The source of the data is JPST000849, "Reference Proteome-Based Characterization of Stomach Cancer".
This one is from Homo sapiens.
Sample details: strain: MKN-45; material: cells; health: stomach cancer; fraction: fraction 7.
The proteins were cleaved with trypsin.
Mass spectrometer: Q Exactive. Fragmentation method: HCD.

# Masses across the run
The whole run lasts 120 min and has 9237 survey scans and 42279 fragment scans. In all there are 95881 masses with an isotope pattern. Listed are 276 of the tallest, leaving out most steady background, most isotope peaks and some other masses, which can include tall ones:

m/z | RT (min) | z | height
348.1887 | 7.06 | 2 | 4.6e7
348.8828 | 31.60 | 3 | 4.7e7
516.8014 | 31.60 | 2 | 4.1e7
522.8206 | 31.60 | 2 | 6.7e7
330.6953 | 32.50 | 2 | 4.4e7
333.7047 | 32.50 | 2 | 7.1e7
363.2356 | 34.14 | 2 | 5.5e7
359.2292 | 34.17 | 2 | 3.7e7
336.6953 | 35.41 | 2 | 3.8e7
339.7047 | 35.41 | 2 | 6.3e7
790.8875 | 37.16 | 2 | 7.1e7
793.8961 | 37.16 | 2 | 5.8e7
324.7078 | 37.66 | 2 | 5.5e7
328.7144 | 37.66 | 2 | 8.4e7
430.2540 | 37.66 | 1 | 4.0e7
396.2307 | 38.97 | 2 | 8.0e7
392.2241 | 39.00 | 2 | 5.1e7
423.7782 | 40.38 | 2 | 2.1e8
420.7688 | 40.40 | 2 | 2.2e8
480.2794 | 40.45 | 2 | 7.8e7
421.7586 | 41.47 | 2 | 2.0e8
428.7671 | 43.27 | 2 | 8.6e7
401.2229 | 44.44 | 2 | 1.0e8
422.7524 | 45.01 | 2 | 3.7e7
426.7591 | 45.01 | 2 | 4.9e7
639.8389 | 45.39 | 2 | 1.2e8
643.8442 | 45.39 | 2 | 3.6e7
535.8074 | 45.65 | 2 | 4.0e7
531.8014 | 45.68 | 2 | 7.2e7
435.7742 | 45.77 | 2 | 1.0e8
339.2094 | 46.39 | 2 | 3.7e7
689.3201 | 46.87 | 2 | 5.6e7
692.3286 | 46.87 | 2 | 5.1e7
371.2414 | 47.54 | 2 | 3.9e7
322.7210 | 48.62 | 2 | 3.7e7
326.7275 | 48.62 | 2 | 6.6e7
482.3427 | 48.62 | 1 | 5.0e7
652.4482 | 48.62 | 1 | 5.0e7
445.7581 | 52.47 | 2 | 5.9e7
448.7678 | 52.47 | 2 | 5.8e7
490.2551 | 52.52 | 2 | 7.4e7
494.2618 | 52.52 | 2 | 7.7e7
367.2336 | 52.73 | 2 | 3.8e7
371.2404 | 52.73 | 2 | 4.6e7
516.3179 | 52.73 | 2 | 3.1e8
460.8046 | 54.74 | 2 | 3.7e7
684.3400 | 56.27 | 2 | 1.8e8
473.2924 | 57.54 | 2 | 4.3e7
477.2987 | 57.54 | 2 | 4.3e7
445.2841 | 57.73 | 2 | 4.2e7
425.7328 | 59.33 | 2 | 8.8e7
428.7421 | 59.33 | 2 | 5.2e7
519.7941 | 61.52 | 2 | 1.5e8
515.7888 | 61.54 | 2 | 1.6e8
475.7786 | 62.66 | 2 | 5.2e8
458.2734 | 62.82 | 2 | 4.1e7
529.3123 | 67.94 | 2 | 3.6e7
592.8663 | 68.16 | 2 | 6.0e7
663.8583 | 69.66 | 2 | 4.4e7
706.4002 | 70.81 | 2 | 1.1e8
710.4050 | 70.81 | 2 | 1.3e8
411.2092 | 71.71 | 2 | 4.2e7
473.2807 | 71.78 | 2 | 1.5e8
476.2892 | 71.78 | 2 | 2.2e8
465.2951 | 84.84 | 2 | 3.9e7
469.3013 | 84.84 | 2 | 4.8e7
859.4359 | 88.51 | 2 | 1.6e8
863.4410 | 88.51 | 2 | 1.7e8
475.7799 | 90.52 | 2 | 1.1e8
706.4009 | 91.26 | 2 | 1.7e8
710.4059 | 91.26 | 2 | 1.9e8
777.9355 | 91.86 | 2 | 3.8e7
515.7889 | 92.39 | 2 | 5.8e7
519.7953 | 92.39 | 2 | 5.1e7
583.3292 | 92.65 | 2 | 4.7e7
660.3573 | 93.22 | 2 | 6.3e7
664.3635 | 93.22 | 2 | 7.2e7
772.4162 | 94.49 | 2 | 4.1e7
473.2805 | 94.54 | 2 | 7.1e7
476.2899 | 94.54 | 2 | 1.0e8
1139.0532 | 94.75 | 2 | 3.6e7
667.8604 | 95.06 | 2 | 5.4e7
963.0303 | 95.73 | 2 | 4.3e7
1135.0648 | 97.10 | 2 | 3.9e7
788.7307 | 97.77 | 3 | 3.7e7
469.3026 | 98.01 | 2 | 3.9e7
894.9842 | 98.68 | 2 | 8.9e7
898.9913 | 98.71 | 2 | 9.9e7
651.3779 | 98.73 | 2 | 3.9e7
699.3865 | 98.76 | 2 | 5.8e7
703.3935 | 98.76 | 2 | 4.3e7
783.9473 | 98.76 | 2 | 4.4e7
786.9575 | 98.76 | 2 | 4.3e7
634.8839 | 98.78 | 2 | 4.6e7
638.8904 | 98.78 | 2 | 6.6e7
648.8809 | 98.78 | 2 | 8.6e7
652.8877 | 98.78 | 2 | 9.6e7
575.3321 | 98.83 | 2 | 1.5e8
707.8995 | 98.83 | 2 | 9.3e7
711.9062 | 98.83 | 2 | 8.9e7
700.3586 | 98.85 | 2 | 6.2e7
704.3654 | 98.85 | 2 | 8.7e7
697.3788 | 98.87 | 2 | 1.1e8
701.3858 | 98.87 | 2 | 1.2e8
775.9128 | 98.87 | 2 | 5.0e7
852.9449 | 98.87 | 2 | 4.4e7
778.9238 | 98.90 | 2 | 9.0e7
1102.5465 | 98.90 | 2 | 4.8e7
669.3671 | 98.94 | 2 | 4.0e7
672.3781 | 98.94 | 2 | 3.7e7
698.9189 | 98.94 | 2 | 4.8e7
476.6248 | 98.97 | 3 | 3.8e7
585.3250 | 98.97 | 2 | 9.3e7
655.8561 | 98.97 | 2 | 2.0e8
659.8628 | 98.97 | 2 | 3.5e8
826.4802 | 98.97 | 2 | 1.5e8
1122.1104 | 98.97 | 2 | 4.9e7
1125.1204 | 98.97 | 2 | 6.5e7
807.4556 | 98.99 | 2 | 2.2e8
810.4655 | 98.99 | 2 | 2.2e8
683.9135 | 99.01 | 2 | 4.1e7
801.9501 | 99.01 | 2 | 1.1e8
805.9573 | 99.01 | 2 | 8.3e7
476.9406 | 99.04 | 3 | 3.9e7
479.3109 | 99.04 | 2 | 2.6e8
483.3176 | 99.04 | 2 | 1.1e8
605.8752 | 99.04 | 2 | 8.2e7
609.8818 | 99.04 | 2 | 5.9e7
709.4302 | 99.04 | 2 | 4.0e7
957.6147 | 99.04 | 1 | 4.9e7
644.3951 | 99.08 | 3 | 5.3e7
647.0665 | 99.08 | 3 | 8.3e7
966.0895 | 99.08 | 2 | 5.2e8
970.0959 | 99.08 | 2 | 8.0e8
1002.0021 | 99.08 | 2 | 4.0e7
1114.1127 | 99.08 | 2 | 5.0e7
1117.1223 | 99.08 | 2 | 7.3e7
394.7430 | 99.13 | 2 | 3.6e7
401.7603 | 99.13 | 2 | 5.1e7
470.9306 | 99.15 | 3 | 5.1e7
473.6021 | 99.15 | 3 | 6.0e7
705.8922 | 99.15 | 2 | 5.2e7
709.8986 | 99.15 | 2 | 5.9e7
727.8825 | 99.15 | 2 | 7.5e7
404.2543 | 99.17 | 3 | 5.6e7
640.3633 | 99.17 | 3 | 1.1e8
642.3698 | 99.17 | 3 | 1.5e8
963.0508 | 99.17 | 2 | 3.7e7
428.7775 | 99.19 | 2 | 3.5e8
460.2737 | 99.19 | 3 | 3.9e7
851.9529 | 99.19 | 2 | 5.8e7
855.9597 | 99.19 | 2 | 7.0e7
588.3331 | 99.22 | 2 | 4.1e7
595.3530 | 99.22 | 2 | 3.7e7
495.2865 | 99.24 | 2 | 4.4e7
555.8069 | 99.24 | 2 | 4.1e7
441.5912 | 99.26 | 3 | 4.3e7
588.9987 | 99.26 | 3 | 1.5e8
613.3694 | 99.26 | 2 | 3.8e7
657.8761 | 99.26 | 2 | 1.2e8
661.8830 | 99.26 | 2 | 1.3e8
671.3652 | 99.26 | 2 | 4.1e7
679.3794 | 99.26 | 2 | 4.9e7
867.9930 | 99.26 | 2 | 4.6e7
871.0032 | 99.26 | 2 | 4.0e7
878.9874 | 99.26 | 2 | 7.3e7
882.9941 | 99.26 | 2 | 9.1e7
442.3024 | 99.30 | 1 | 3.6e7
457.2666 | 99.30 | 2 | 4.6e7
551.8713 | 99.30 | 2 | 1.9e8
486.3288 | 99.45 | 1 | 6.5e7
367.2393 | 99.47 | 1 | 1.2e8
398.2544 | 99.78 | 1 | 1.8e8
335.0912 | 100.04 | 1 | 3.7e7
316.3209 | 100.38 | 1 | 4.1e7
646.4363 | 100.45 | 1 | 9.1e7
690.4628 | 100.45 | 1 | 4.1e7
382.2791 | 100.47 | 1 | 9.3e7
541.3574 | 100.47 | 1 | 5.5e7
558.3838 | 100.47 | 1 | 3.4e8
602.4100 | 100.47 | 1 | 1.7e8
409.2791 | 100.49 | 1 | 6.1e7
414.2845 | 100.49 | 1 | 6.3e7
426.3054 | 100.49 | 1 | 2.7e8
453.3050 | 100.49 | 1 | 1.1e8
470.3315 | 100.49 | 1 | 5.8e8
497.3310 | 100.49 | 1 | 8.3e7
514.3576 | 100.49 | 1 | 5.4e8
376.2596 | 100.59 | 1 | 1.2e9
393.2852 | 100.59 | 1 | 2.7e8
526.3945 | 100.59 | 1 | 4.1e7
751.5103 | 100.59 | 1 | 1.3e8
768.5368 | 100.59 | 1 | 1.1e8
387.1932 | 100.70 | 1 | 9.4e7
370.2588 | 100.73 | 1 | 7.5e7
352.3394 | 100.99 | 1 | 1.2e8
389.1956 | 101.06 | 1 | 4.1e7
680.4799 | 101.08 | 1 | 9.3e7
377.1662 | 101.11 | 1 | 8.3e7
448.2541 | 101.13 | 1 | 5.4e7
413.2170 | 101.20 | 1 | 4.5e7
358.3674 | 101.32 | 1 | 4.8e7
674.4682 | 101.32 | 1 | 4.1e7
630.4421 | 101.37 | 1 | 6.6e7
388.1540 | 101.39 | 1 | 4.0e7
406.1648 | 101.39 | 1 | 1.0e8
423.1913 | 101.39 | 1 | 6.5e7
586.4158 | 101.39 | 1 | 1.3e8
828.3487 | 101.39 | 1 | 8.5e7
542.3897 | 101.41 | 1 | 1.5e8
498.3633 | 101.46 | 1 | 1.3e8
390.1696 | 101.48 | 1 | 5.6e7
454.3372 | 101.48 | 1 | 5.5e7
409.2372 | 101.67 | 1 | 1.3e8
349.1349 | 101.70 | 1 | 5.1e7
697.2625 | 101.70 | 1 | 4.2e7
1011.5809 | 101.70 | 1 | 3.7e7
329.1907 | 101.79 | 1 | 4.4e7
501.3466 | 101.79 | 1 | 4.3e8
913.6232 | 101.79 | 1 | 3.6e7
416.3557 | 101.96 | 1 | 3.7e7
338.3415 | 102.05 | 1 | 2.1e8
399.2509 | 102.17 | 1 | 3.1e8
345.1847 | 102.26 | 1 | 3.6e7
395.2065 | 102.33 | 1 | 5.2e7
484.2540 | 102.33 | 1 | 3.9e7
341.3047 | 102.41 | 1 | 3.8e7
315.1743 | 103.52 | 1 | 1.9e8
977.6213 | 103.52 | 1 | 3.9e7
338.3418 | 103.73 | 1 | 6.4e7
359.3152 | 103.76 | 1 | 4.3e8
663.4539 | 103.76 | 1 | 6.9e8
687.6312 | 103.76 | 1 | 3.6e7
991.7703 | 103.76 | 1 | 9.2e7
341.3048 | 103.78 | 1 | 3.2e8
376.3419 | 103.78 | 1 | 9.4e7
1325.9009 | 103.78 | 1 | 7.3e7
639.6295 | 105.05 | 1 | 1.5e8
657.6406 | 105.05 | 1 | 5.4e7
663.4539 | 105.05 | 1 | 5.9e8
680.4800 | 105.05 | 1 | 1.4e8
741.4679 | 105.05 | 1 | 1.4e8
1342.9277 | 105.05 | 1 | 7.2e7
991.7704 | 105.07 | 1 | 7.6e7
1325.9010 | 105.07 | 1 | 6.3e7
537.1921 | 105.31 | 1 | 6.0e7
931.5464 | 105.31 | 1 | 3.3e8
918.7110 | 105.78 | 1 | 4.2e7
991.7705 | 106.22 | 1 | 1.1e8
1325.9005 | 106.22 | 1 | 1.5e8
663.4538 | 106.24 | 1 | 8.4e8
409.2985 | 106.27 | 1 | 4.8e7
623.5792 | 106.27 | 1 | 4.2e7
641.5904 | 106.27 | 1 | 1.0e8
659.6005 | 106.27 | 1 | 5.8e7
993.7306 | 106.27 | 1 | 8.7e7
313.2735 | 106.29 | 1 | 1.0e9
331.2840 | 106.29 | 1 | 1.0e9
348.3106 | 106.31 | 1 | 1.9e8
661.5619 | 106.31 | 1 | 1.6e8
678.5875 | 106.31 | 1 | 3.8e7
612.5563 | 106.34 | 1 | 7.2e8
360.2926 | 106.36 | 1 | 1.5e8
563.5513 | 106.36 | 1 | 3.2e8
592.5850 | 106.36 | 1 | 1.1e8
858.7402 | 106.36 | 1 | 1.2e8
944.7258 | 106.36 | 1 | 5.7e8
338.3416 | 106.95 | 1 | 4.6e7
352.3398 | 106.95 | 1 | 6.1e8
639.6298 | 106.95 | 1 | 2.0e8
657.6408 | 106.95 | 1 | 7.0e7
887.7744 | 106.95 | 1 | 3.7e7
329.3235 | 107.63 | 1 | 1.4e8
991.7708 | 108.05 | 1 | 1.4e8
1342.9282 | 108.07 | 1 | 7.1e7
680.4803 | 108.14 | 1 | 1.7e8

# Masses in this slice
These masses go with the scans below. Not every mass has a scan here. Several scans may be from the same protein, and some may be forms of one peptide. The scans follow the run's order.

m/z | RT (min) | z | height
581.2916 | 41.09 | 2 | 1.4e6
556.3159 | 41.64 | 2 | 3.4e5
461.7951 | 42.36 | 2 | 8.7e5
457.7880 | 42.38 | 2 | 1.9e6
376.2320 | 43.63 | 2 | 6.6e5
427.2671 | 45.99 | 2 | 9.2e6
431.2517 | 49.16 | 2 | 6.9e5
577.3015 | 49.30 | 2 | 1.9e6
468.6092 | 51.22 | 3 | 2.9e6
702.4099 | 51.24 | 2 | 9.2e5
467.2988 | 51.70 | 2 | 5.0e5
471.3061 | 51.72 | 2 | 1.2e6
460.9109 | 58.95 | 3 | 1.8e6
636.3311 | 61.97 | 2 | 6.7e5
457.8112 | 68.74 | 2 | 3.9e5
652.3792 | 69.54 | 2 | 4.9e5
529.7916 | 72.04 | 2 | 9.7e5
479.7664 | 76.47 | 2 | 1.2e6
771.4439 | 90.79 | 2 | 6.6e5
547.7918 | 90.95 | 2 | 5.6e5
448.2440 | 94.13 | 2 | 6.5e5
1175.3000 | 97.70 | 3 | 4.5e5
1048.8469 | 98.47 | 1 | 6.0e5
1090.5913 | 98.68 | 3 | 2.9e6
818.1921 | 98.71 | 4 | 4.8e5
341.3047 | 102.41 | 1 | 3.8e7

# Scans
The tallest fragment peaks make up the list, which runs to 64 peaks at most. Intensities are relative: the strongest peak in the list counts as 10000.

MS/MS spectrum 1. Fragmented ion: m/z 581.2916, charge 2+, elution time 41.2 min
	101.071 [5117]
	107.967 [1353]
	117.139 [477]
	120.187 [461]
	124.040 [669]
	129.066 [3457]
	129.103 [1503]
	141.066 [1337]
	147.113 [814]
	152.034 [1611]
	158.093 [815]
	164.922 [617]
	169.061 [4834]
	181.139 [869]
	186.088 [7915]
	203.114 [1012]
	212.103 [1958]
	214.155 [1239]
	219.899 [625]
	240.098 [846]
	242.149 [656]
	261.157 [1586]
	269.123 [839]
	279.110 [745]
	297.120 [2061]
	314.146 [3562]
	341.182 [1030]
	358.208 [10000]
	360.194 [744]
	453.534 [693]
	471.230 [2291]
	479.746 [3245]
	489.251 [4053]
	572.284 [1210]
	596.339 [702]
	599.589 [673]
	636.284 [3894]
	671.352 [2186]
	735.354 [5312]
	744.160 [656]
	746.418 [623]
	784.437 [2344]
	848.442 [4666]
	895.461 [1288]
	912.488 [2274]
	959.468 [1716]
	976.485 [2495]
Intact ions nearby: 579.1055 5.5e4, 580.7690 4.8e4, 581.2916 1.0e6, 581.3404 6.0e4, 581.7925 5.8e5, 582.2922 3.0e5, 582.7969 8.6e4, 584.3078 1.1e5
Candidate: GQQLVM(+15.99)MPNK
P(correct): 95%
Interpreted peaks:
101.071	imm(Q)
129.103	y1-H2O
147.113	y1
158.093	a2
169.061	b2-NH3
186.088	b2
212.103	int PN
214.155	int QL-CO
242.149	int QL
261.157	y2
297.120	b3-NH3
314.146	b3
341.182	y3-NH3
358.208	y3
360.194	int LVM(+15.99)
489.251	y4
572.284	precursor-H2O++
636.284	y5
671.352	y6-CH4SO
735.354	y6
784.437	y7-CH4SO
848.442	y7
959.468	y8-NH3

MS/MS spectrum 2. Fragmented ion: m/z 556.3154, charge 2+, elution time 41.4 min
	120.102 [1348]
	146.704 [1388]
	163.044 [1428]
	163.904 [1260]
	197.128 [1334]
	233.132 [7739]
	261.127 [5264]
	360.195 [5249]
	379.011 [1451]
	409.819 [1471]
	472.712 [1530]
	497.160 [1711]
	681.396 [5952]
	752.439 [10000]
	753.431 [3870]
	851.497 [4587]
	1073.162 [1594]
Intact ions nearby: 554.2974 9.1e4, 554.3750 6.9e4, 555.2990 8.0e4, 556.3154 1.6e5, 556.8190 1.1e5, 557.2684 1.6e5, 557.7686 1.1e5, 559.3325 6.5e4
Candidate: none found

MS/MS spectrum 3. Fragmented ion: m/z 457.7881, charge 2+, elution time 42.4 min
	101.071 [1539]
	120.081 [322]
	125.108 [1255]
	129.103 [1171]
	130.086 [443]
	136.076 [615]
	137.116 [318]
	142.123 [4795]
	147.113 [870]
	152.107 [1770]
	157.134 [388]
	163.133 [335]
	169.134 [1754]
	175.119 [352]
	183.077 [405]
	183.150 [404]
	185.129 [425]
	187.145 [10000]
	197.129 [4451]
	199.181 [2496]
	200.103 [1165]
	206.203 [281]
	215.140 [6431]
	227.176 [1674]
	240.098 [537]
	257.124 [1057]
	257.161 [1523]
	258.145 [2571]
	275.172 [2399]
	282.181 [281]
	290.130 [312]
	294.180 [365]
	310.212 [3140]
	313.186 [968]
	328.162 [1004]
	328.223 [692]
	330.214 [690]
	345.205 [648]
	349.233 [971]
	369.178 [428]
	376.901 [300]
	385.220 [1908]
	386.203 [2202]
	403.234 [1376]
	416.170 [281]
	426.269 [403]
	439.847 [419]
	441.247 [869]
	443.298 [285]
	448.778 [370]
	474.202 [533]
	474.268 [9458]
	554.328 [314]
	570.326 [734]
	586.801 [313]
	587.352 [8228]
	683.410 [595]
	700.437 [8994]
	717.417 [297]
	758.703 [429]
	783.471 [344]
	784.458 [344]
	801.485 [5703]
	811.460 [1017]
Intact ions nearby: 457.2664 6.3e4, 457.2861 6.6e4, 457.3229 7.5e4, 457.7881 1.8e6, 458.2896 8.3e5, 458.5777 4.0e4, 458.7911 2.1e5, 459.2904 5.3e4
Candidate: LTLLAQQK
P(correct): 99%
Interpreted peaks:
101.071	imm(Q)
129.103	y1-H2O
130.086	y1-NH3
147.113	y1
157.134	int LA-CO
185.129	int LA
187.145	a2
197.129	b2-H2O
199.181	int LL-CO
200.103	int AQ
215.140	b2
227.176	int LL
257.124	int QQ
257.161	y2-H2O
258.145	y2-NH3
275.172	y2
294.180	y5++
310.212	b3-H2O
313.186	int LAQ
328.162	int AQQ
328.223	b3
385.220	y3-H2O
386.203	y3-NH3
403.234	y3
426.269	int LLAQ
441.247	int LAQQ
448.778	precursor-H2O++
474.268	y4
570.326	y5-NH3
587.352	y5
683.410	y6-NH3
700.437	y6
783.471	y7-H2O
784.458	y7-NH3
801.485	y7

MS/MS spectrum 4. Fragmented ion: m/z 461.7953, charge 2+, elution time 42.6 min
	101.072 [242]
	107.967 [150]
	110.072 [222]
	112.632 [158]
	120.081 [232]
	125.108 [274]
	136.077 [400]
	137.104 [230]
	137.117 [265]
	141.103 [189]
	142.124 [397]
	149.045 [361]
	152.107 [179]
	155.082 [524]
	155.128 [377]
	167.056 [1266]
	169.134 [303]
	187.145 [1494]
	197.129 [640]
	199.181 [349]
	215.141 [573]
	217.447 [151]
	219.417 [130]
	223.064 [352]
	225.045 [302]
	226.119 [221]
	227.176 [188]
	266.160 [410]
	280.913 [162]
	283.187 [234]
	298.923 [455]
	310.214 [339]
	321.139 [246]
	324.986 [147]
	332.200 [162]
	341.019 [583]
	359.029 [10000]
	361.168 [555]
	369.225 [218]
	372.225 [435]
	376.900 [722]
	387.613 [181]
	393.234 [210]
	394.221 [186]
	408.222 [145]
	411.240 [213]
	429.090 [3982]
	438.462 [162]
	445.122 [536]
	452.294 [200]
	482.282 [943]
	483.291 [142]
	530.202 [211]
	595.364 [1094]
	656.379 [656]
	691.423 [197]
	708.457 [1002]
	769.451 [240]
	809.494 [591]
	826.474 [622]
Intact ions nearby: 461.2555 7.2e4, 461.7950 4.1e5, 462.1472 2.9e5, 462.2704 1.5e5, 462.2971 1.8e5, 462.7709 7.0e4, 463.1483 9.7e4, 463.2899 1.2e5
Against scan 3, the neutral mass is about 8.01 Da heavier. The peaks in common include that scan's b2. Moved by the same mass: scan 3's y1 to 155.128, y2 to 283.187, y3 to 411.240, y4 to 482.282, y5 to 595.364.
Candidate: LTLLAQQK(+8.01)
P(correct): 99%
Interpreted peaks:
101.072	imm(Q)
137.117	y1-H2O
155.128	y1
187.145	a2
197.129	b2-H2O
215.141	b2
266.160	y2-NH3
283.187	y2
310.214	b3-H2O
393.234	y3-H2O
394.221	y3-NH3
411.240	y3
482.282	y4
595.364	y5
691.423	y6-NH3
708.457	y6
809.494	y7

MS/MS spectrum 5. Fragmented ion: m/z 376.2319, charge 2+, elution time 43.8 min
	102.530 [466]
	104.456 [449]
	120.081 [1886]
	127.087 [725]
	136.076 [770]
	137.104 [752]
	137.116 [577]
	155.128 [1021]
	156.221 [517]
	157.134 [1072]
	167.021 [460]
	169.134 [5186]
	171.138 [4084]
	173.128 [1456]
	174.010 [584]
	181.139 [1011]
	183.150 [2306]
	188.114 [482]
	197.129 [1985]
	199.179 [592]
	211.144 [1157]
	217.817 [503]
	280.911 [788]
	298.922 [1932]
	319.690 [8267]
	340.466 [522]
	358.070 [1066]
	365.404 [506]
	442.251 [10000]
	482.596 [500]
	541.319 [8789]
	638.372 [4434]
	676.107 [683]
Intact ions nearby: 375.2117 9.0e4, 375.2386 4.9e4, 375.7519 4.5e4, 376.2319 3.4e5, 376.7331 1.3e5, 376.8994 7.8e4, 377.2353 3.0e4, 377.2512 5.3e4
Candidate: LPVGGFR(+6.02)
P(correct): 98%
Interpreted peaks:
120.081	imm(F)
169.134	int PV-CO
181.139	y1
183.150	a2
197.129	int PV
211.144	b2
319.690	y6++
442.251	y4
541.319	y5
638.372	y6

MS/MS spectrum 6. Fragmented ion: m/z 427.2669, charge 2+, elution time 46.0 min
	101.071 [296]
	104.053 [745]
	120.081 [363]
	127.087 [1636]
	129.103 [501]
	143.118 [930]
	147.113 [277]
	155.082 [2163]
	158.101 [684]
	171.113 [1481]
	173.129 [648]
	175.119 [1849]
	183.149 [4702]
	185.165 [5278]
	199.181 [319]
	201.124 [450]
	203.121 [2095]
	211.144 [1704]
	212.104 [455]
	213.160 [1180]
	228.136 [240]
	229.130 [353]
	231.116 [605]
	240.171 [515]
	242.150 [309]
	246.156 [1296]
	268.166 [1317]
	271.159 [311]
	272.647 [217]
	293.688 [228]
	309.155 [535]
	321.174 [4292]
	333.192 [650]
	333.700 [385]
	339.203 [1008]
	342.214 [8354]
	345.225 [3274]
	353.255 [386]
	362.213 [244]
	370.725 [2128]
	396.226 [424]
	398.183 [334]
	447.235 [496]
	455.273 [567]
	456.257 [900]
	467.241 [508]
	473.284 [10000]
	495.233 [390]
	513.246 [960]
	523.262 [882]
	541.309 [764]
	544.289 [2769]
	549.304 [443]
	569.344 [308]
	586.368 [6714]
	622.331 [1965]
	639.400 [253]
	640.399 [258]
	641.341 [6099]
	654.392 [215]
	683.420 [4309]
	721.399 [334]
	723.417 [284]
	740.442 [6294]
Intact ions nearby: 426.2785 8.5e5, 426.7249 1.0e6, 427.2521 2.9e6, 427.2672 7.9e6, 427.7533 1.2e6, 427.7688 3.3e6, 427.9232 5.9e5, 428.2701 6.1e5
Candidate: LGPLQVAR
P(correct): 99%
Interpreted peaks:
101.071	imm(Q)
127.087	int GP-CO
143.118	a2
155.082	int GP
171.113	b2
175.119	y1
183.149	int PL-CO
211.144	int PL
228.136	int QV
229.130	y2-NH3
240.171	a3
242.150	int LQ
246.156	y2
268.166	b3
293.688	y5++
333.700	y6-NH3++
339.203	int PLQ
342.214	y6++
345.225	y3
362.213	y7-NH3++
370.725	y7++
396.226	int GPLQ
455.273	y4-H2O
456.257	y4-NH3
473.284	y4
569.344	y5-NH3
586.368	y5
683.420	y6
723.417	y7-NH3
740.442	y7

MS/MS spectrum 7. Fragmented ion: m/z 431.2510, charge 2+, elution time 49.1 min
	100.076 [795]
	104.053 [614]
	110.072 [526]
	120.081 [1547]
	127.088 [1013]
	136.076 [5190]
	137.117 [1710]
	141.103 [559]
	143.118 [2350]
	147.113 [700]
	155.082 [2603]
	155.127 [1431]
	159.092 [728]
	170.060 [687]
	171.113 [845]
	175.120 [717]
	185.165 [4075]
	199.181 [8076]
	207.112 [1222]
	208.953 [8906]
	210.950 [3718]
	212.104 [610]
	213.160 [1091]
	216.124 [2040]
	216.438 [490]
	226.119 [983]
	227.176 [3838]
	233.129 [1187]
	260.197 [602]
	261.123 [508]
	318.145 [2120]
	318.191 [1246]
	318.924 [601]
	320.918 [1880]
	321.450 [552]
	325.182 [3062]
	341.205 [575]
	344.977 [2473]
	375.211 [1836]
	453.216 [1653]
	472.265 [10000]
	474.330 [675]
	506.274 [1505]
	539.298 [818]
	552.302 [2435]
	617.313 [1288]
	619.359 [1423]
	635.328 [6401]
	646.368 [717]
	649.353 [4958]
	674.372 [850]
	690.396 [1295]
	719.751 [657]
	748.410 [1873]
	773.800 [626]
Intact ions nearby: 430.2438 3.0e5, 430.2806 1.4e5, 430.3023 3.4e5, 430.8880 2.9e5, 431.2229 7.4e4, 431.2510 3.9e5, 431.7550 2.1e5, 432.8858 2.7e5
Candidate: LLYPGYK(+8.01)
P(correct): 99%
Interpreted peaks:
136.076	imm(Y)
137.117	y1-H2O
155.127	y1
199.181	a2
227.176	b2
318.145	int YPG
318.191	y2
375.211	y3
472.265	y4
635.328	y5
748.410	y6

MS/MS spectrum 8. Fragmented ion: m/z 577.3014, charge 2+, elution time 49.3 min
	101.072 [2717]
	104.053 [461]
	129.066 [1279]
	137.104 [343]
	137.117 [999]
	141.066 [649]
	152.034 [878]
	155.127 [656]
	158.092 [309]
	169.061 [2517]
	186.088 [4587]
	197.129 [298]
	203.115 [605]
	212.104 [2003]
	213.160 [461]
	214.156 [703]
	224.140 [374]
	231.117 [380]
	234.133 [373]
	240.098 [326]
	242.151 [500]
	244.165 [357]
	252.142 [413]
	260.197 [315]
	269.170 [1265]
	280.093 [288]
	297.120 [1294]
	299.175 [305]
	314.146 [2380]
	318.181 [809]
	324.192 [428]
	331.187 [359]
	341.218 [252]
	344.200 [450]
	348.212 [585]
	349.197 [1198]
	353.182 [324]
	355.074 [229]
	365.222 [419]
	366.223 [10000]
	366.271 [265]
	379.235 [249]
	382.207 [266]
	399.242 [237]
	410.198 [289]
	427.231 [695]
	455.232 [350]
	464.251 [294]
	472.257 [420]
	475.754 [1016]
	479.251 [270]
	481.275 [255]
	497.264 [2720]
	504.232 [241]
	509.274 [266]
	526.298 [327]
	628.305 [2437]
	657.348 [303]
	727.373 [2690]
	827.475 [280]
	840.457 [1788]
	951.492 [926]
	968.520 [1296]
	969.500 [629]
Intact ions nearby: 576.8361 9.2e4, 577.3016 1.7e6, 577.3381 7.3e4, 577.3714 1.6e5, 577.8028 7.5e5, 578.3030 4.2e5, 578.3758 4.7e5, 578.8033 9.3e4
Relative to scan 1, the neutral mass is about 7.98 Da lighter. The peaks in common include that scan's b2 and b3. Moved by the same mass: that scan's y5 to 628.305, y6 to 727.373, y7 to 840.457.
Candidate: GQQLVMMPNK(+8.01)
P(correct): 99%
Interpreted peaks:
101.072	imm(Q)
104.053	imm(M)
137.117	y1-H2O
155.127	y1
158.092	a2
169.061	b2-NH3
186.088	b2
212.104	int PN
213.160	int LV
214.156	int QL-CO
231.117	int VM
242.151	int QL
252.142	y2-NH3
269.170	y2
297.120	b3-NH3
314.146	b3
341.218	int QLV
344.200	int LVM
348.212	y3-H2O
349.197	y3-NH3
366.223	y3
427.231	b4
472.257	int QLVM
479.251	y4-H2O
497.264	y4
509.274	b5-NH3
526.298	b5
628.305	y5
727.373	y6
840.457	y7
951.492	y8-NH3
968.520	y8

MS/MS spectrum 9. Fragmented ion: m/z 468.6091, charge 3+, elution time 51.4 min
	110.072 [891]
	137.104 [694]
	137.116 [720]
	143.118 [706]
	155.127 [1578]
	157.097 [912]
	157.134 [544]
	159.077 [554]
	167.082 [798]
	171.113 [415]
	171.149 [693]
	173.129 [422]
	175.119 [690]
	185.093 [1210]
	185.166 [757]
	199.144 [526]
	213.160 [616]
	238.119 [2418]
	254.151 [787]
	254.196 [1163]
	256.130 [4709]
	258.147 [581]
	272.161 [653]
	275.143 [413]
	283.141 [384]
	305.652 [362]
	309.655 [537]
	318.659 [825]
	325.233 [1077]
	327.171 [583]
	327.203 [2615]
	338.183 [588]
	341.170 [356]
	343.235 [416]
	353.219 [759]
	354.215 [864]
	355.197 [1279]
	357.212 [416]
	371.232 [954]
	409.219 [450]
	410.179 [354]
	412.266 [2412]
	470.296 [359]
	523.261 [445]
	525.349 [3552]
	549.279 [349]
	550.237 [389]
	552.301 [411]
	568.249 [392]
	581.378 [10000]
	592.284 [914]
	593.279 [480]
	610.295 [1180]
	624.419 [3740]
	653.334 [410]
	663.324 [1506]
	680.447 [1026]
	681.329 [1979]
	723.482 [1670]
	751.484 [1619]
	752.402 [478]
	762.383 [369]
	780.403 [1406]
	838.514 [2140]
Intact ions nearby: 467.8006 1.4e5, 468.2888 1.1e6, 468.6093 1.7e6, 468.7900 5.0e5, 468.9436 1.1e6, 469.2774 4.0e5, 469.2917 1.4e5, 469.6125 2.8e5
Candidate: LSHANSAVVLSAVK(+8.01)
P(correct): 99%
Interpreted peaks:
110.072	imm(H)
137.116	y1-H2O
155.127	y1
173.129	a2
254.151	int LSA-H2O
254.196	y2
258.147	int SAV
272.161	int LSA
305.652	b6++
325.233	y3
338.183	b3
341.170	b7++
357.212	int SAVV
371.232	int VLSA
409.219	b4
410.179	int SHAN
412.266	y4
523.261	b5
525.349	y5
592.284	b6-H2O
610.295	b6
624.419	y6
653.334	a7
663.324	b7-H2O
681.329	b7
723.482	y7
752.402	a8
762.383	b8-H2O
780.403	b8

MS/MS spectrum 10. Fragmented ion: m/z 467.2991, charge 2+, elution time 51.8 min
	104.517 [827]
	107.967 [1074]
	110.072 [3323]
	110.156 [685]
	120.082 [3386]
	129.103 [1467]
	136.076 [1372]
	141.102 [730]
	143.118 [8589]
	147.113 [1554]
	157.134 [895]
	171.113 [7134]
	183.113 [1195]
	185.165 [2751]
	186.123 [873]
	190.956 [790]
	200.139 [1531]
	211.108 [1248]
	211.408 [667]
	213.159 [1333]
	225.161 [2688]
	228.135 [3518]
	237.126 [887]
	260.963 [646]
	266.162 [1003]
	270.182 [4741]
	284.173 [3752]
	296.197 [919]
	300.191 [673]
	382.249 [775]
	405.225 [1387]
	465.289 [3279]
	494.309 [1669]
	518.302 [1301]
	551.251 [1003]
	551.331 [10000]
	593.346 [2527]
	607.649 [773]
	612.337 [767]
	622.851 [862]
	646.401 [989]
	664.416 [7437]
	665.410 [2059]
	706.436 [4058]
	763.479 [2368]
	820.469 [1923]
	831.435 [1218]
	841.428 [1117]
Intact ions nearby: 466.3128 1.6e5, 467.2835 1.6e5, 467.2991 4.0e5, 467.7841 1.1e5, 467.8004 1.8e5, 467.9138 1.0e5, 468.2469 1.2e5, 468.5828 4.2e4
Candidate: GLVLGPIHK
P(correct): 99%
Interpreted peaks:
110.072	imm(H)
129.103	y1-H2O
143.118	a2
147.113	y1
171.113	b2
185.165	int LV-CO
213.159	int LV
266.162	y2-H2O
270.182	b3
284.173	y2
382.249	y7++
405.225	int GPIH
494.309	y4
551.331	y5
664.416	y6
763.479	y7

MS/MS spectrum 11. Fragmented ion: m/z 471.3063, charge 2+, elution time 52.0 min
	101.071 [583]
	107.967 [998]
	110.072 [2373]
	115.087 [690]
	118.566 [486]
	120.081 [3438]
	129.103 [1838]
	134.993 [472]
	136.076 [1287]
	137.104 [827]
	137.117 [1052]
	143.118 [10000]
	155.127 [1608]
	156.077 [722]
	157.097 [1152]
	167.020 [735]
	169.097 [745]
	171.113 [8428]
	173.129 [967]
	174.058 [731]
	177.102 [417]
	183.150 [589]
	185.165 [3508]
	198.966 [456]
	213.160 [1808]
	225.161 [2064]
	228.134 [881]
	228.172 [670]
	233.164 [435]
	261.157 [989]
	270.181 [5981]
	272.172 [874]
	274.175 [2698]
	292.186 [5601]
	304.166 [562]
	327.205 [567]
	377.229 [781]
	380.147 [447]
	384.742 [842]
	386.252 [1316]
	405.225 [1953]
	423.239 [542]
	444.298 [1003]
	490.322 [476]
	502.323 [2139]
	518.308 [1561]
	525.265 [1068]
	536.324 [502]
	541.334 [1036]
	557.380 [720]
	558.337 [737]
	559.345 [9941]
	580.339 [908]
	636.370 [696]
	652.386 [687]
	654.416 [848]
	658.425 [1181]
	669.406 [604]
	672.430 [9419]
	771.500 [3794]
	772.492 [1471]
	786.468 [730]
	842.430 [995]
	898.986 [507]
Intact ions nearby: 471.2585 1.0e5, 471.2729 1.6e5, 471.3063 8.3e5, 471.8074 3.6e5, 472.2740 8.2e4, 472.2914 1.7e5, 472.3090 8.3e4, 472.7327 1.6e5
Relative to scan 10, the neutral mass is about 8.01 Da heavier. The peaks in common include that scan's b2 and b3. Moved by the same mass: scan 10's y1 to 155.127, y2 to 292.186, y4 to 502.323, y5 to 559.345, y6 to 672.430.
Candidate: GLVLGPIHK(+8.01)
P(correct): 99%
Interpreted peaks:
110.072	imm(H)
137.117	y1-H2O
143.118	a2
155.127	y1
171.113	b2
185.165	int LV-CO
213.160	int LV
270.181	b3
274.175	y2-H2O
292.186	y2
386.252	y7++
405.225	int GPIH
502.323	y4
559.345	y5
672.430	y6
771.500	y7

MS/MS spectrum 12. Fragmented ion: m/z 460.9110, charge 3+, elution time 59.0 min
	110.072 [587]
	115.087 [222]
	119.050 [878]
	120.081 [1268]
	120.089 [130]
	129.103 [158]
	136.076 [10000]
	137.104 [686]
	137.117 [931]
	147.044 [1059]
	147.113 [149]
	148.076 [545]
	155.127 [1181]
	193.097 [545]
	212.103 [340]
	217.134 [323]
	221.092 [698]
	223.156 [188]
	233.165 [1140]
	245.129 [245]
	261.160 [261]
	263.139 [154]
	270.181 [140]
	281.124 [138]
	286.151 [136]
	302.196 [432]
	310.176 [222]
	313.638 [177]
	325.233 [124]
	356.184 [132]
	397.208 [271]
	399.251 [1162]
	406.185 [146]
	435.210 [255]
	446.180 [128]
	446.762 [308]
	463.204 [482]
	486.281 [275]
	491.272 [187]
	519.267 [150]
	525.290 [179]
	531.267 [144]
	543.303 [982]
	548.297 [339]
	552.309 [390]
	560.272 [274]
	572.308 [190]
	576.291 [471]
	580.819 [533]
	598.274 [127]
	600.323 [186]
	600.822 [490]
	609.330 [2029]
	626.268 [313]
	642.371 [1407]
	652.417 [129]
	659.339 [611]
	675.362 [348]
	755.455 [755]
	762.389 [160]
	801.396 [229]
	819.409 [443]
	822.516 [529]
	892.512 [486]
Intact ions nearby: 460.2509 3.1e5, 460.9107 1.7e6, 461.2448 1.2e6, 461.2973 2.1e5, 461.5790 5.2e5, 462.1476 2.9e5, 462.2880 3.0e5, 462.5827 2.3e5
Candidate: YGGPNHIVGSPFK(+8.01)
P(correct): 99%
Interpreted peaks:
110.072	imm(H)
120.081	imm(F)
136.076	imm(Y)
137.117	y1-H2O
155.127	y1
193.097	a2
212.103	int PN
217.134	int PF-CO
221.092	b2
245.129	int PF
270.181	int IVG
302.196	y2
313.638	b6++
399.251	y3
406.185	int GPNH
446.762	y8++
486.281	y4
525.290	y5-H2O
531.267	b11-H2O++
543.303	y5
552.309	y10++
572.308	y11-NH3++
580.819	y11++
598.274	a6
600.323	y12-H2O++
600.822	y12-NH3++
609.330	y12++
626.268	b6
642.371	y6
755.455	y7
892.512	y8

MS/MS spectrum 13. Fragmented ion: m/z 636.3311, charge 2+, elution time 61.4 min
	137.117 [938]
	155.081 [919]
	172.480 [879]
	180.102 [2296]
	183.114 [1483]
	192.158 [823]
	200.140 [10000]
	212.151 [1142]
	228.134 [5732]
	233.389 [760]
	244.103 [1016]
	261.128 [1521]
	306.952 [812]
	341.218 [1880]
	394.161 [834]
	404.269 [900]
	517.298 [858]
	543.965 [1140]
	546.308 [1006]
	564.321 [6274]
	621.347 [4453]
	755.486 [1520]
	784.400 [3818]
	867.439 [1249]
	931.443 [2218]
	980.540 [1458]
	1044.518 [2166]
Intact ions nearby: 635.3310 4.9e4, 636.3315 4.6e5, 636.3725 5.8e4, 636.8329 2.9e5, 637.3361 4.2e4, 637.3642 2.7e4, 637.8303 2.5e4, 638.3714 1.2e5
Candidate: NILM(+15.99)YGPPGTGK(+8.01)
P(correct): 99%
Interpreted peaks:
137.117	y1-H2O
155.081	int GP
200.140	a2
212.151	y2
228.134	b2
261.128	int LM(+15.99)
341.218	b3
546.308	y6-H2O
564.321	y6
621.347	y7
784.400	y8
867.439	y9-CH4SO
931.443	y9
1044.518	y10

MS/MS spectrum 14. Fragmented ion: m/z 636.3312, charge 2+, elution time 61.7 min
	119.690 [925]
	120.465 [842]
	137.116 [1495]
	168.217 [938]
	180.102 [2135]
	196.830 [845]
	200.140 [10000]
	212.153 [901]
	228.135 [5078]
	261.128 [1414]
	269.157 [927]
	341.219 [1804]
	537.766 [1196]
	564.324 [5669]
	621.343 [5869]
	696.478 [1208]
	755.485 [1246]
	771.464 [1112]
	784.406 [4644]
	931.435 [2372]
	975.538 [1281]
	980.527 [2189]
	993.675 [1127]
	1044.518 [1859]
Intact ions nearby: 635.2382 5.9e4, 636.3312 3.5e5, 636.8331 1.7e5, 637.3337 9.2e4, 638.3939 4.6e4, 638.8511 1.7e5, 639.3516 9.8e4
The same precursor as scan 13 and at about the same time. The peaks in common include that scan's b2, b3, y6, y7, y8, y9 and y10.
Candidate: NILM(+15.99)YGPPGTGK(+8.01)
P(correct): 90%
Interpreted peaks:
137.116	y1-H2O
200.140	a2
228.135	b2
261.128	int LM(+15.99)
341.219	b3
564.324	y6
621.343	y7
784.406	y8
931.435	y9
980.527	y10-CH4SO
1044.518	y10

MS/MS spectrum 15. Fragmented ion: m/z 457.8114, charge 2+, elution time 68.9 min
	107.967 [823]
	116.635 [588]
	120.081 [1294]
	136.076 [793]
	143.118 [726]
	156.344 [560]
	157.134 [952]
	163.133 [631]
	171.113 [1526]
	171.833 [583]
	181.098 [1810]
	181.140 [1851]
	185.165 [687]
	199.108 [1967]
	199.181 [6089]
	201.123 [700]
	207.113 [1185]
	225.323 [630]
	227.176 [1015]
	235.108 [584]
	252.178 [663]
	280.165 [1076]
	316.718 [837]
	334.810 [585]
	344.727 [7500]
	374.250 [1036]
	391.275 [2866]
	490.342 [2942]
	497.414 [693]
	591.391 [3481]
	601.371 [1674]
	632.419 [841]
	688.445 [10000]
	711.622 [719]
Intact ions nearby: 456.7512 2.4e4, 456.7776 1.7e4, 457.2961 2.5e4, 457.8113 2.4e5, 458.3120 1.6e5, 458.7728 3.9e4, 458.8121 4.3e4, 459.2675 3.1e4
Candidate: LIPTVPLR(+6.02)
P(correct): 99%
Interpreted peaks:
171.113	int PT-CO
181.098	int PT-H2O
181.140	y1
199.108	int PT
199.181	a2
201.123	int TV
227.176	b2
344.727	y6++
374.250	y3-NH3
391.275	y3
490.342	y4
591.391	y5
688.445	y6

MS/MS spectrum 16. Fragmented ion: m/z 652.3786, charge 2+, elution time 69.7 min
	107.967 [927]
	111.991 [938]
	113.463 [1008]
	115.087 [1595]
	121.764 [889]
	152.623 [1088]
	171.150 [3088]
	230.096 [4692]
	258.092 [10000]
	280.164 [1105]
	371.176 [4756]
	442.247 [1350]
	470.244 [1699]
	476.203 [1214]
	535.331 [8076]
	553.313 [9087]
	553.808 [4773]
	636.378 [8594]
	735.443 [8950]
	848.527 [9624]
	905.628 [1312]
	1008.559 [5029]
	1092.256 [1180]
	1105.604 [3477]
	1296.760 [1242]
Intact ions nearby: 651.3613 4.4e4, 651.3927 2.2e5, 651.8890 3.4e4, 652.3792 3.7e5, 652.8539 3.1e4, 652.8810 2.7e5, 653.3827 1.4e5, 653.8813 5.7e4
Candidate: VVPC(+57.02)LVTPVTGR(+6.02)
P(correct): 99%
Interpreted peaks:
171.150	a2
230.096	int PC(+57.02)-CO
258.092	int PC(+57.02)
371.176	int PC(+57.02)L
470.244	int VPC(+57.02)L
535.331	y5
553.313	y10++
636.378	y6
735.443	y7
848.527	y8
1008.559	y9
1105.604	y10

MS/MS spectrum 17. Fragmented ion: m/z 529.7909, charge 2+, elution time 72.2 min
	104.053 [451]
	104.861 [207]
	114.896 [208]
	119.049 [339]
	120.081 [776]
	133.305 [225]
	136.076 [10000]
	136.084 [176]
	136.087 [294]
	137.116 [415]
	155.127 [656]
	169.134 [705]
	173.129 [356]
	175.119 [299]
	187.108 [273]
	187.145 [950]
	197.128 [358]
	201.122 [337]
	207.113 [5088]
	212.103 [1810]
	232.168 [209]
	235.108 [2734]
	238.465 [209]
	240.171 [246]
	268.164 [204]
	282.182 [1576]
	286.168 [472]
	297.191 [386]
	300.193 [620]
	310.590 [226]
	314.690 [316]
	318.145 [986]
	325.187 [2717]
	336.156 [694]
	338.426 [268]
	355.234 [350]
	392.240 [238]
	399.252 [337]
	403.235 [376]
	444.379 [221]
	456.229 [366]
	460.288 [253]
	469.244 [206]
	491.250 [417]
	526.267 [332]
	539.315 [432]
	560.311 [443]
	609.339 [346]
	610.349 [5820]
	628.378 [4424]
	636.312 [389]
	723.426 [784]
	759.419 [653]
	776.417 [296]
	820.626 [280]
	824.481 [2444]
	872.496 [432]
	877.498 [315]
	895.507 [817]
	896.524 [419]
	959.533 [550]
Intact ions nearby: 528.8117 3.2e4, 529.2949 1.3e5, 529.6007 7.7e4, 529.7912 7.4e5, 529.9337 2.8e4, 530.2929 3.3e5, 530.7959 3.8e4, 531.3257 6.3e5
Candidate: YATLPNIMK(+8.01)
P(correct): 90%
Interpreted peaks:
104.053	imm(M)
136.076	imm(Y)
137.116	y1-H2O
155.127	y1
207.113	a2
212.103	int PN
235.108	b2
286.168	y2
318.145	b3-H2O
325.187	int LPN
336.156	b3
399.252	y3
456.229	int PNIM
610.349	y5
723.426	y6
824.481	y7

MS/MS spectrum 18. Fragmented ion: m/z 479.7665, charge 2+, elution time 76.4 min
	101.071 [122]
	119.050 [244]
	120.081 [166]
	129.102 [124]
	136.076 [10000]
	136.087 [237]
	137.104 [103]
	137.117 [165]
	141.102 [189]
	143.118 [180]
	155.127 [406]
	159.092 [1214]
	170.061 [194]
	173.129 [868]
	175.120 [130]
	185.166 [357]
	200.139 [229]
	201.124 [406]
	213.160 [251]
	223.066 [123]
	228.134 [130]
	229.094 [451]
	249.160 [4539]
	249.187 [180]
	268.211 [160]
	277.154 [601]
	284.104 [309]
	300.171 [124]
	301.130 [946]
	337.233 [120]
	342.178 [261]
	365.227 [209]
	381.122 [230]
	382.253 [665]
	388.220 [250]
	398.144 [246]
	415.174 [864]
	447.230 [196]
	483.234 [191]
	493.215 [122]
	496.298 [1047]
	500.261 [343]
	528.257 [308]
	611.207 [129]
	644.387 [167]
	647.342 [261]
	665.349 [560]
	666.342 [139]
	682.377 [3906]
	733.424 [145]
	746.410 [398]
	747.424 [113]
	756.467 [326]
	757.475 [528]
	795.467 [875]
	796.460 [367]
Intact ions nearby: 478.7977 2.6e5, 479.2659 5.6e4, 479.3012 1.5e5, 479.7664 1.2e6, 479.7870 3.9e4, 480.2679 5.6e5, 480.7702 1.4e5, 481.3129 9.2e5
Candidate: YLWNNIK(+8.01)
P(correct): 99%
Interpreted peaks:
136.076	imm(Y)
137.117	y1-H2O
155.127	y1
159.092	imm(W)
200.139	int NI-CO
228.134	int NI
229.094	int NN
249.160	a2
268.211	y2
277.154	b2
300.171	int LW
301.130	int WN
342.178	int NNI
365.227	y3-NH3
382.253	y3
415.174	int WNN
496.298	y4
528.257	int LWNN
665.349	y5-NH3
682.377	y5
795.467	y6

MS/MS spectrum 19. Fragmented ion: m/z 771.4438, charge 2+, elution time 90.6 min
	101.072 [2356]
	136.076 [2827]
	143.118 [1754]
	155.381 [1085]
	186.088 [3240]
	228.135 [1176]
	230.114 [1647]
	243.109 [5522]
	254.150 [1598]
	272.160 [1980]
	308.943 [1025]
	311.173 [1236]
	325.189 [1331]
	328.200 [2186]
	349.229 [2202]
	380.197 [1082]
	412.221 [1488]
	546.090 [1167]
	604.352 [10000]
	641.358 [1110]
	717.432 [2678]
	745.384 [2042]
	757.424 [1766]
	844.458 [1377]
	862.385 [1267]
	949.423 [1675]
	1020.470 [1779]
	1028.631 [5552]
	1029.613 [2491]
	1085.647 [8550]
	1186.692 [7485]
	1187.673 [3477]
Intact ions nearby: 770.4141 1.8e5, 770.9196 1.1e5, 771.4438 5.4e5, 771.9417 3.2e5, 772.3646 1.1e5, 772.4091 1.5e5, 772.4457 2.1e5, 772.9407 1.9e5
Candidate: GQGLTGPTLLPGTPAR(+6.02)
P(correct): 99%
Interpreted peaks:
101.072	imm(Q)
186.088	b2
243.109	b3
254.150	int GLT-H2O
272.160	int GLT
349.229	y3
604.352	y6
717.432	y7
1085.647	y11
1186.692	y12

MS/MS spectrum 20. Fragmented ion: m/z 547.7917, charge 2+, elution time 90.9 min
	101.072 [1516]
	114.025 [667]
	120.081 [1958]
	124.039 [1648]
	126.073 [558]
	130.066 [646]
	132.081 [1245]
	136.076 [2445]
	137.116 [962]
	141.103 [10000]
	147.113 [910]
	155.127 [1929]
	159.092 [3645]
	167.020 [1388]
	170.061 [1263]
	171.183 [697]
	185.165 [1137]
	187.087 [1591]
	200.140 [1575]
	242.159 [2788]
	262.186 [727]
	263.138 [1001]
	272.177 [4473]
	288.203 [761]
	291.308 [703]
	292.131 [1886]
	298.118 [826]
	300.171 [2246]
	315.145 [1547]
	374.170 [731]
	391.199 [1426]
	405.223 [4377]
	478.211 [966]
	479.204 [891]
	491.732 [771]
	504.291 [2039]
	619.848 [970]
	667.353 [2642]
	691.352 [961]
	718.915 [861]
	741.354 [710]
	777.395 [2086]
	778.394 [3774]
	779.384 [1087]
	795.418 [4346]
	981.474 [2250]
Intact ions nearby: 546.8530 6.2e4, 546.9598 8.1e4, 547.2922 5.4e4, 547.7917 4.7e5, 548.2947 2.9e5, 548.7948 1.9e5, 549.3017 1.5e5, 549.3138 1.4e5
Candidate: IWQYVYSK(+8.01)
P(correct): 98%
Interpreted peaks:
101.072	imm(Q)
136.076	imm(Y)
137.116	y1-H2O
155.127	y1
159.092	imm(W)
242.159	y2
263.138	int YV
272.177	a2
292.131	int QY
300.171	b2
315.145	int WQ
391.199	int QYV
405.223	y3
478.211	int WQY
504.291	y4
667.353	y5
777.395	y6-H2O
778.394	y6-NH3
795.418	y6

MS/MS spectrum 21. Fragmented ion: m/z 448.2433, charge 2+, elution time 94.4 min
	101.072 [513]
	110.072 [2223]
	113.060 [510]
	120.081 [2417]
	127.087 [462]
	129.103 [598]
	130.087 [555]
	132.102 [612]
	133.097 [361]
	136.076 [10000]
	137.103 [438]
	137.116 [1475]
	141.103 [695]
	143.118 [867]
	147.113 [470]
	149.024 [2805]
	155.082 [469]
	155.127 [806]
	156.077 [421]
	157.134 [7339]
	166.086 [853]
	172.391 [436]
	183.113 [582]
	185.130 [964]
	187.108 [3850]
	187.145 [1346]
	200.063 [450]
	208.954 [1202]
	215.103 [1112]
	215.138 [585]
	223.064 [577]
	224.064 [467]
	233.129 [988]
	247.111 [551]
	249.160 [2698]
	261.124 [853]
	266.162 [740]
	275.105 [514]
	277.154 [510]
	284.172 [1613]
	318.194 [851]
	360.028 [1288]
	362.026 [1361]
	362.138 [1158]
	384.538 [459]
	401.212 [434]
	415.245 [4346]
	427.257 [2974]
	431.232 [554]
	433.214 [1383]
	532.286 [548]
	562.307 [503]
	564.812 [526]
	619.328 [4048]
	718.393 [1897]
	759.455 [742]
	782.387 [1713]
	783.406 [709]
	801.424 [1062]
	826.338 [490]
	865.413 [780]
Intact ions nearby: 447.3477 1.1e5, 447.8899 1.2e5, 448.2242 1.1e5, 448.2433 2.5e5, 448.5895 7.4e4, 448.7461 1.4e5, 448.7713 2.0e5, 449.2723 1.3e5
Candidate: LYGFPYK(+8.01)
P(correct): 99%
Interpreted peaks:
120.081	imm(F)
136.076	imm(Y)
137.116	y1-H2O
155.127	y1
249.160	a2
277.154	b2
318.194	y2
415.245	y3
562.307	y4
619.328	y5
782.387	y6

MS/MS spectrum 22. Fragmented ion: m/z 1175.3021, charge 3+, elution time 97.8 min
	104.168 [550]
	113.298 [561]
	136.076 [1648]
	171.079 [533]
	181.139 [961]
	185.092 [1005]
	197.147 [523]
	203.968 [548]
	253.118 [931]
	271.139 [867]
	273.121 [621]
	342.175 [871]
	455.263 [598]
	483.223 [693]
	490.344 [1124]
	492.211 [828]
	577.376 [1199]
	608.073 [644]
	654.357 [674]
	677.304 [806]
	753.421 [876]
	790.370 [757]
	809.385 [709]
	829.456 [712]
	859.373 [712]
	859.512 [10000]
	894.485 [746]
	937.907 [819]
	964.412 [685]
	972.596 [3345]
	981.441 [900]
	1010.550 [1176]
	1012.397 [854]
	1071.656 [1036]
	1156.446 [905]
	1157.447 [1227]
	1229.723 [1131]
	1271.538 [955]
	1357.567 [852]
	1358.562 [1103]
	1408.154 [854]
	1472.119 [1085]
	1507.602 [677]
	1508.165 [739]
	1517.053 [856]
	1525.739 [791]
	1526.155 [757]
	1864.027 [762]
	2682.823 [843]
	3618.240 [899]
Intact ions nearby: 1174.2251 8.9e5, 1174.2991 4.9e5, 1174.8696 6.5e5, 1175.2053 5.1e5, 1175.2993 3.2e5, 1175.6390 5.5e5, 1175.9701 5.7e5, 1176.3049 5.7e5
Candidate: AQAALQAVSAVQSGSLALSGGPSNEGTVLPGQSPVLR(+6.02)
P(correct): 90%
Interpreted peaks:
181.139	y1
185.092	int PS
197.147	y3++
271.139	b3
273.121	int QSG
342.175	b4
455.263	b5
490.344	y4
577.376	y5
654.357	b7
753.421	b8
859.512	y8
972.596	y9
1010.550	b11
1071.656	y10
1229.723	y12

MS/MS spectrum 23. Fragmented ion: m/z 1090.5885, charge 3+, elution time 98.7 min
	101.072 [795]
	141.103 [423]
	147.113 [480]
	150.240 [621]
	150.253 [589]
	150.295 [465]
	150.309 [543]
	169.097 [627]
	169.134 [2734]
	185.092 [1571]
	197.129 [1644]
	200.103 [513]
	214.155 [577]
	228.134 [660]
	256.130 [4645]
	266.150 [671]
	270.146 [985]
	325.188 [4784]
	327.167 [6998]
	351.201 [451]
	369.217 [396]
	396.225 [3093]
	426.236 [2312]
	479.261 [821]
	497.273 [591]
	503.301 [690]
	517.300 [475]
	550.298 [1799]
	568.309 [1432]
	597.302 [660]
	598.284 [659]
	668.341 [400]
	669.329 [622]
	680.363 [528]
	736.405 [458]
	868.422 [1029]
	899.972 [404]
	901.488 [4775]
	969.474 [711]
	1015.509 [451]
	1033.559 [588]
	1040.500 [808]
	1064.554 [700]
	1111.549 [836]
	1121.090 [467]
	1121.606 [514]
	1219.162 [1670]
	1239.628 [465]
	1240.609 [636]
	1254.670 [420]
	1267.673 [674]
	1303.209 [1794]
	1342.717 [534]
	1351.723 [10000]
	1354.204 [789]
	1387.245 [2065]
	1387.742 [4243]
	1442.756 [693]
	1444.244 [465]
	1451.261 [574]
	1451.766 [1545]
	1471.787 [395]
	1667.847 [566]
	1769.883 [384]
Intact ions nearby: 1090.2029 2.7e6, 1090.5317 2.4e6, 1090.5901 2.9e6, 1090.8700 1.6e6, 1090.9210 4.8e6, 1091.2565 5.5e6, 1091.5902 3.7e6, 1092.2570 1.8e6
Candidate: TAPVQAPPAPVIVTETPEPAMTSGVYR(+6.02)PPGAR(+6.02)
P(correct): 90%
Interpreted peaks:
101.072	imm(Q)
266.150	int APP
270.146	b3
325.188	int PVQ
351.201	b4-H2O
369.217	b4
396.225	int APVQ
479.261	b5-H2O
497.273	b5
503.301	y5
550.298	b6-H2O
568.309	b6
736.405	y14++
899.972	y17++
1064.554	y20++
1121.090	y21++
1219.162	y23++
1254.670	y24++
1303.209	y25++
1342.717	y26-H2O++
1351.723	y26++
1387.245	y27++
1387.742	y27++ iso1
1442.756	y28-NH3++
1451.261	y28++
1451.766	y28++ iso1

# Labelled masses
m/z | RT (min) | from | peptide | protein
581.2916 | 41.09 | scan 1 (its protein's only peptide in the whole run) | GQQLVM(+15.99)MPNK | GSPT2 (or a close relative) (rests on one peptide)
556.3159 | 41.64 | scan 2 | unknown | -
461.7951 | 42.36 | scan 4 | LTLLAQQK(+8.01) | ACSL4
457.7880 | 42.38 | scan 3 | LTLLAQQK | ACSL4
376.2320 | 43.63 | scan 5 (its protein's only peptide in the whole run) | LPVGGFR(+6.02) | TRIP12 (rests on one peptide)
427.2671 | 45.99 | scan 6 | LGPLQVAR | ETFB
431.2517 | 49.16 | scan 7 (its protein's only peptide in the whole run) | LLYPGYK(+8.01) | RAB3GAP2 (rests on one peptide)
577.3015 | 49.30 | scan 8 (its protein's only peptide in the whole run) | GQQLVMMPNK(+8.01) | GSPT2 (or a close relative) (rests on one peptide)
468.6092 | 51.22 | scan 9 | LSHANSAVVLSAVK(+8.01) | AP2B1 (or a close relative)
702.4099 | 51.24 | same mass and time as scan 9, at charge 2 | LSHANSAVVLSAVK(+8.01) | AP2B1 (or a close relative)
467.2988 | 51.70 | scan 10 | GLVLGPIHK | SLC3A2
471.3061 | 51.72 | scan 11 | GLVLGPIHK(+8.01) | SLC3A2
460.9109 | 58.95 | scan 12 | YGGPNHIVGSPFK(+8.01) | FLNB
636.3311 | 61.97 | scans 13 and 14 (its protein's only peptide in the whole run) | NILM(+15.99)YGPPGTGK(+8.01) | ATAD3A (rests on one peptide)
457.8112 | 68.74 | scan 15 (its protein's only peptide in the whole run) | LIPTVPLR(+6.02) | METTL16 (rests on one peptide)
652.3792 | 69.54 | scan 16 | VVPC(+57.02)LVTPVTGR(+6.02) | FLNB
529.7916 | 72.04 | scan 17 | YATLPNIMK(+8.01) | ETFB
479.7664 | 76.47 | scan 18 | YLWNNIK(+8.01) | CAPNS1 (or a close relative)
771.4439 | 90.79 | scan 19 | GQGLTGPTLLPGTPAR(+6.02) | EHHADH
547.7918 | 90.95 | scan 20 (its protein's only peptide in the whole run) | IWQYVYSK(+8.01) | ACTR1A (or a close relative) (rests on one peptide)
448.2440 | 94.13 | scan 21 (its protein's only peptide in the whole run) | LYGFPYK(+8.01) | DYNC1LI1 (rests on one peptide)
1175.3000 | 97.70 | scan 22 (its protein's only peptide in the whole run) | AQAALQAVSAVQSGSLALSGGPSNEGTVLPGQSPVLR(+6.02) | PTBP3 (rests on one peptide)
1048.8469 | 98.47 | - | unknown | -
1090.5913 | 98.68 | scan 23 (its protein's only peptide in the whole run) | TAPVQAPPAPVIVTETPEPAMTSGVYR(+6.02)PPGAR(+6.02) | CDV3 (rests on one peptide)
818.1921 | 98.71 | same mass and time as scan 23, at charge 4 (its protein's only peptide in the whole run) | TAPVQAPPAPVIVTETPEPAMTSGVYR(+6.02)PPGAR(+6.02) | CDV3 (rests on one peptide)
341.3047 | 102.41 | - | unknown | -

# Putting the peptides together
- Scans 6 and 17: 2 peptides of Electron transfer flavoprotein subunit beta (ETFB, P38117). These scans cover residues 99-106 and 192-200 of its 255 residues.
- Scans 12 and 16: 2 peptides of Filamin-B (FLNB, O75369). These scans cover residues 988-999 and 2456-2468 of its 2602 residues.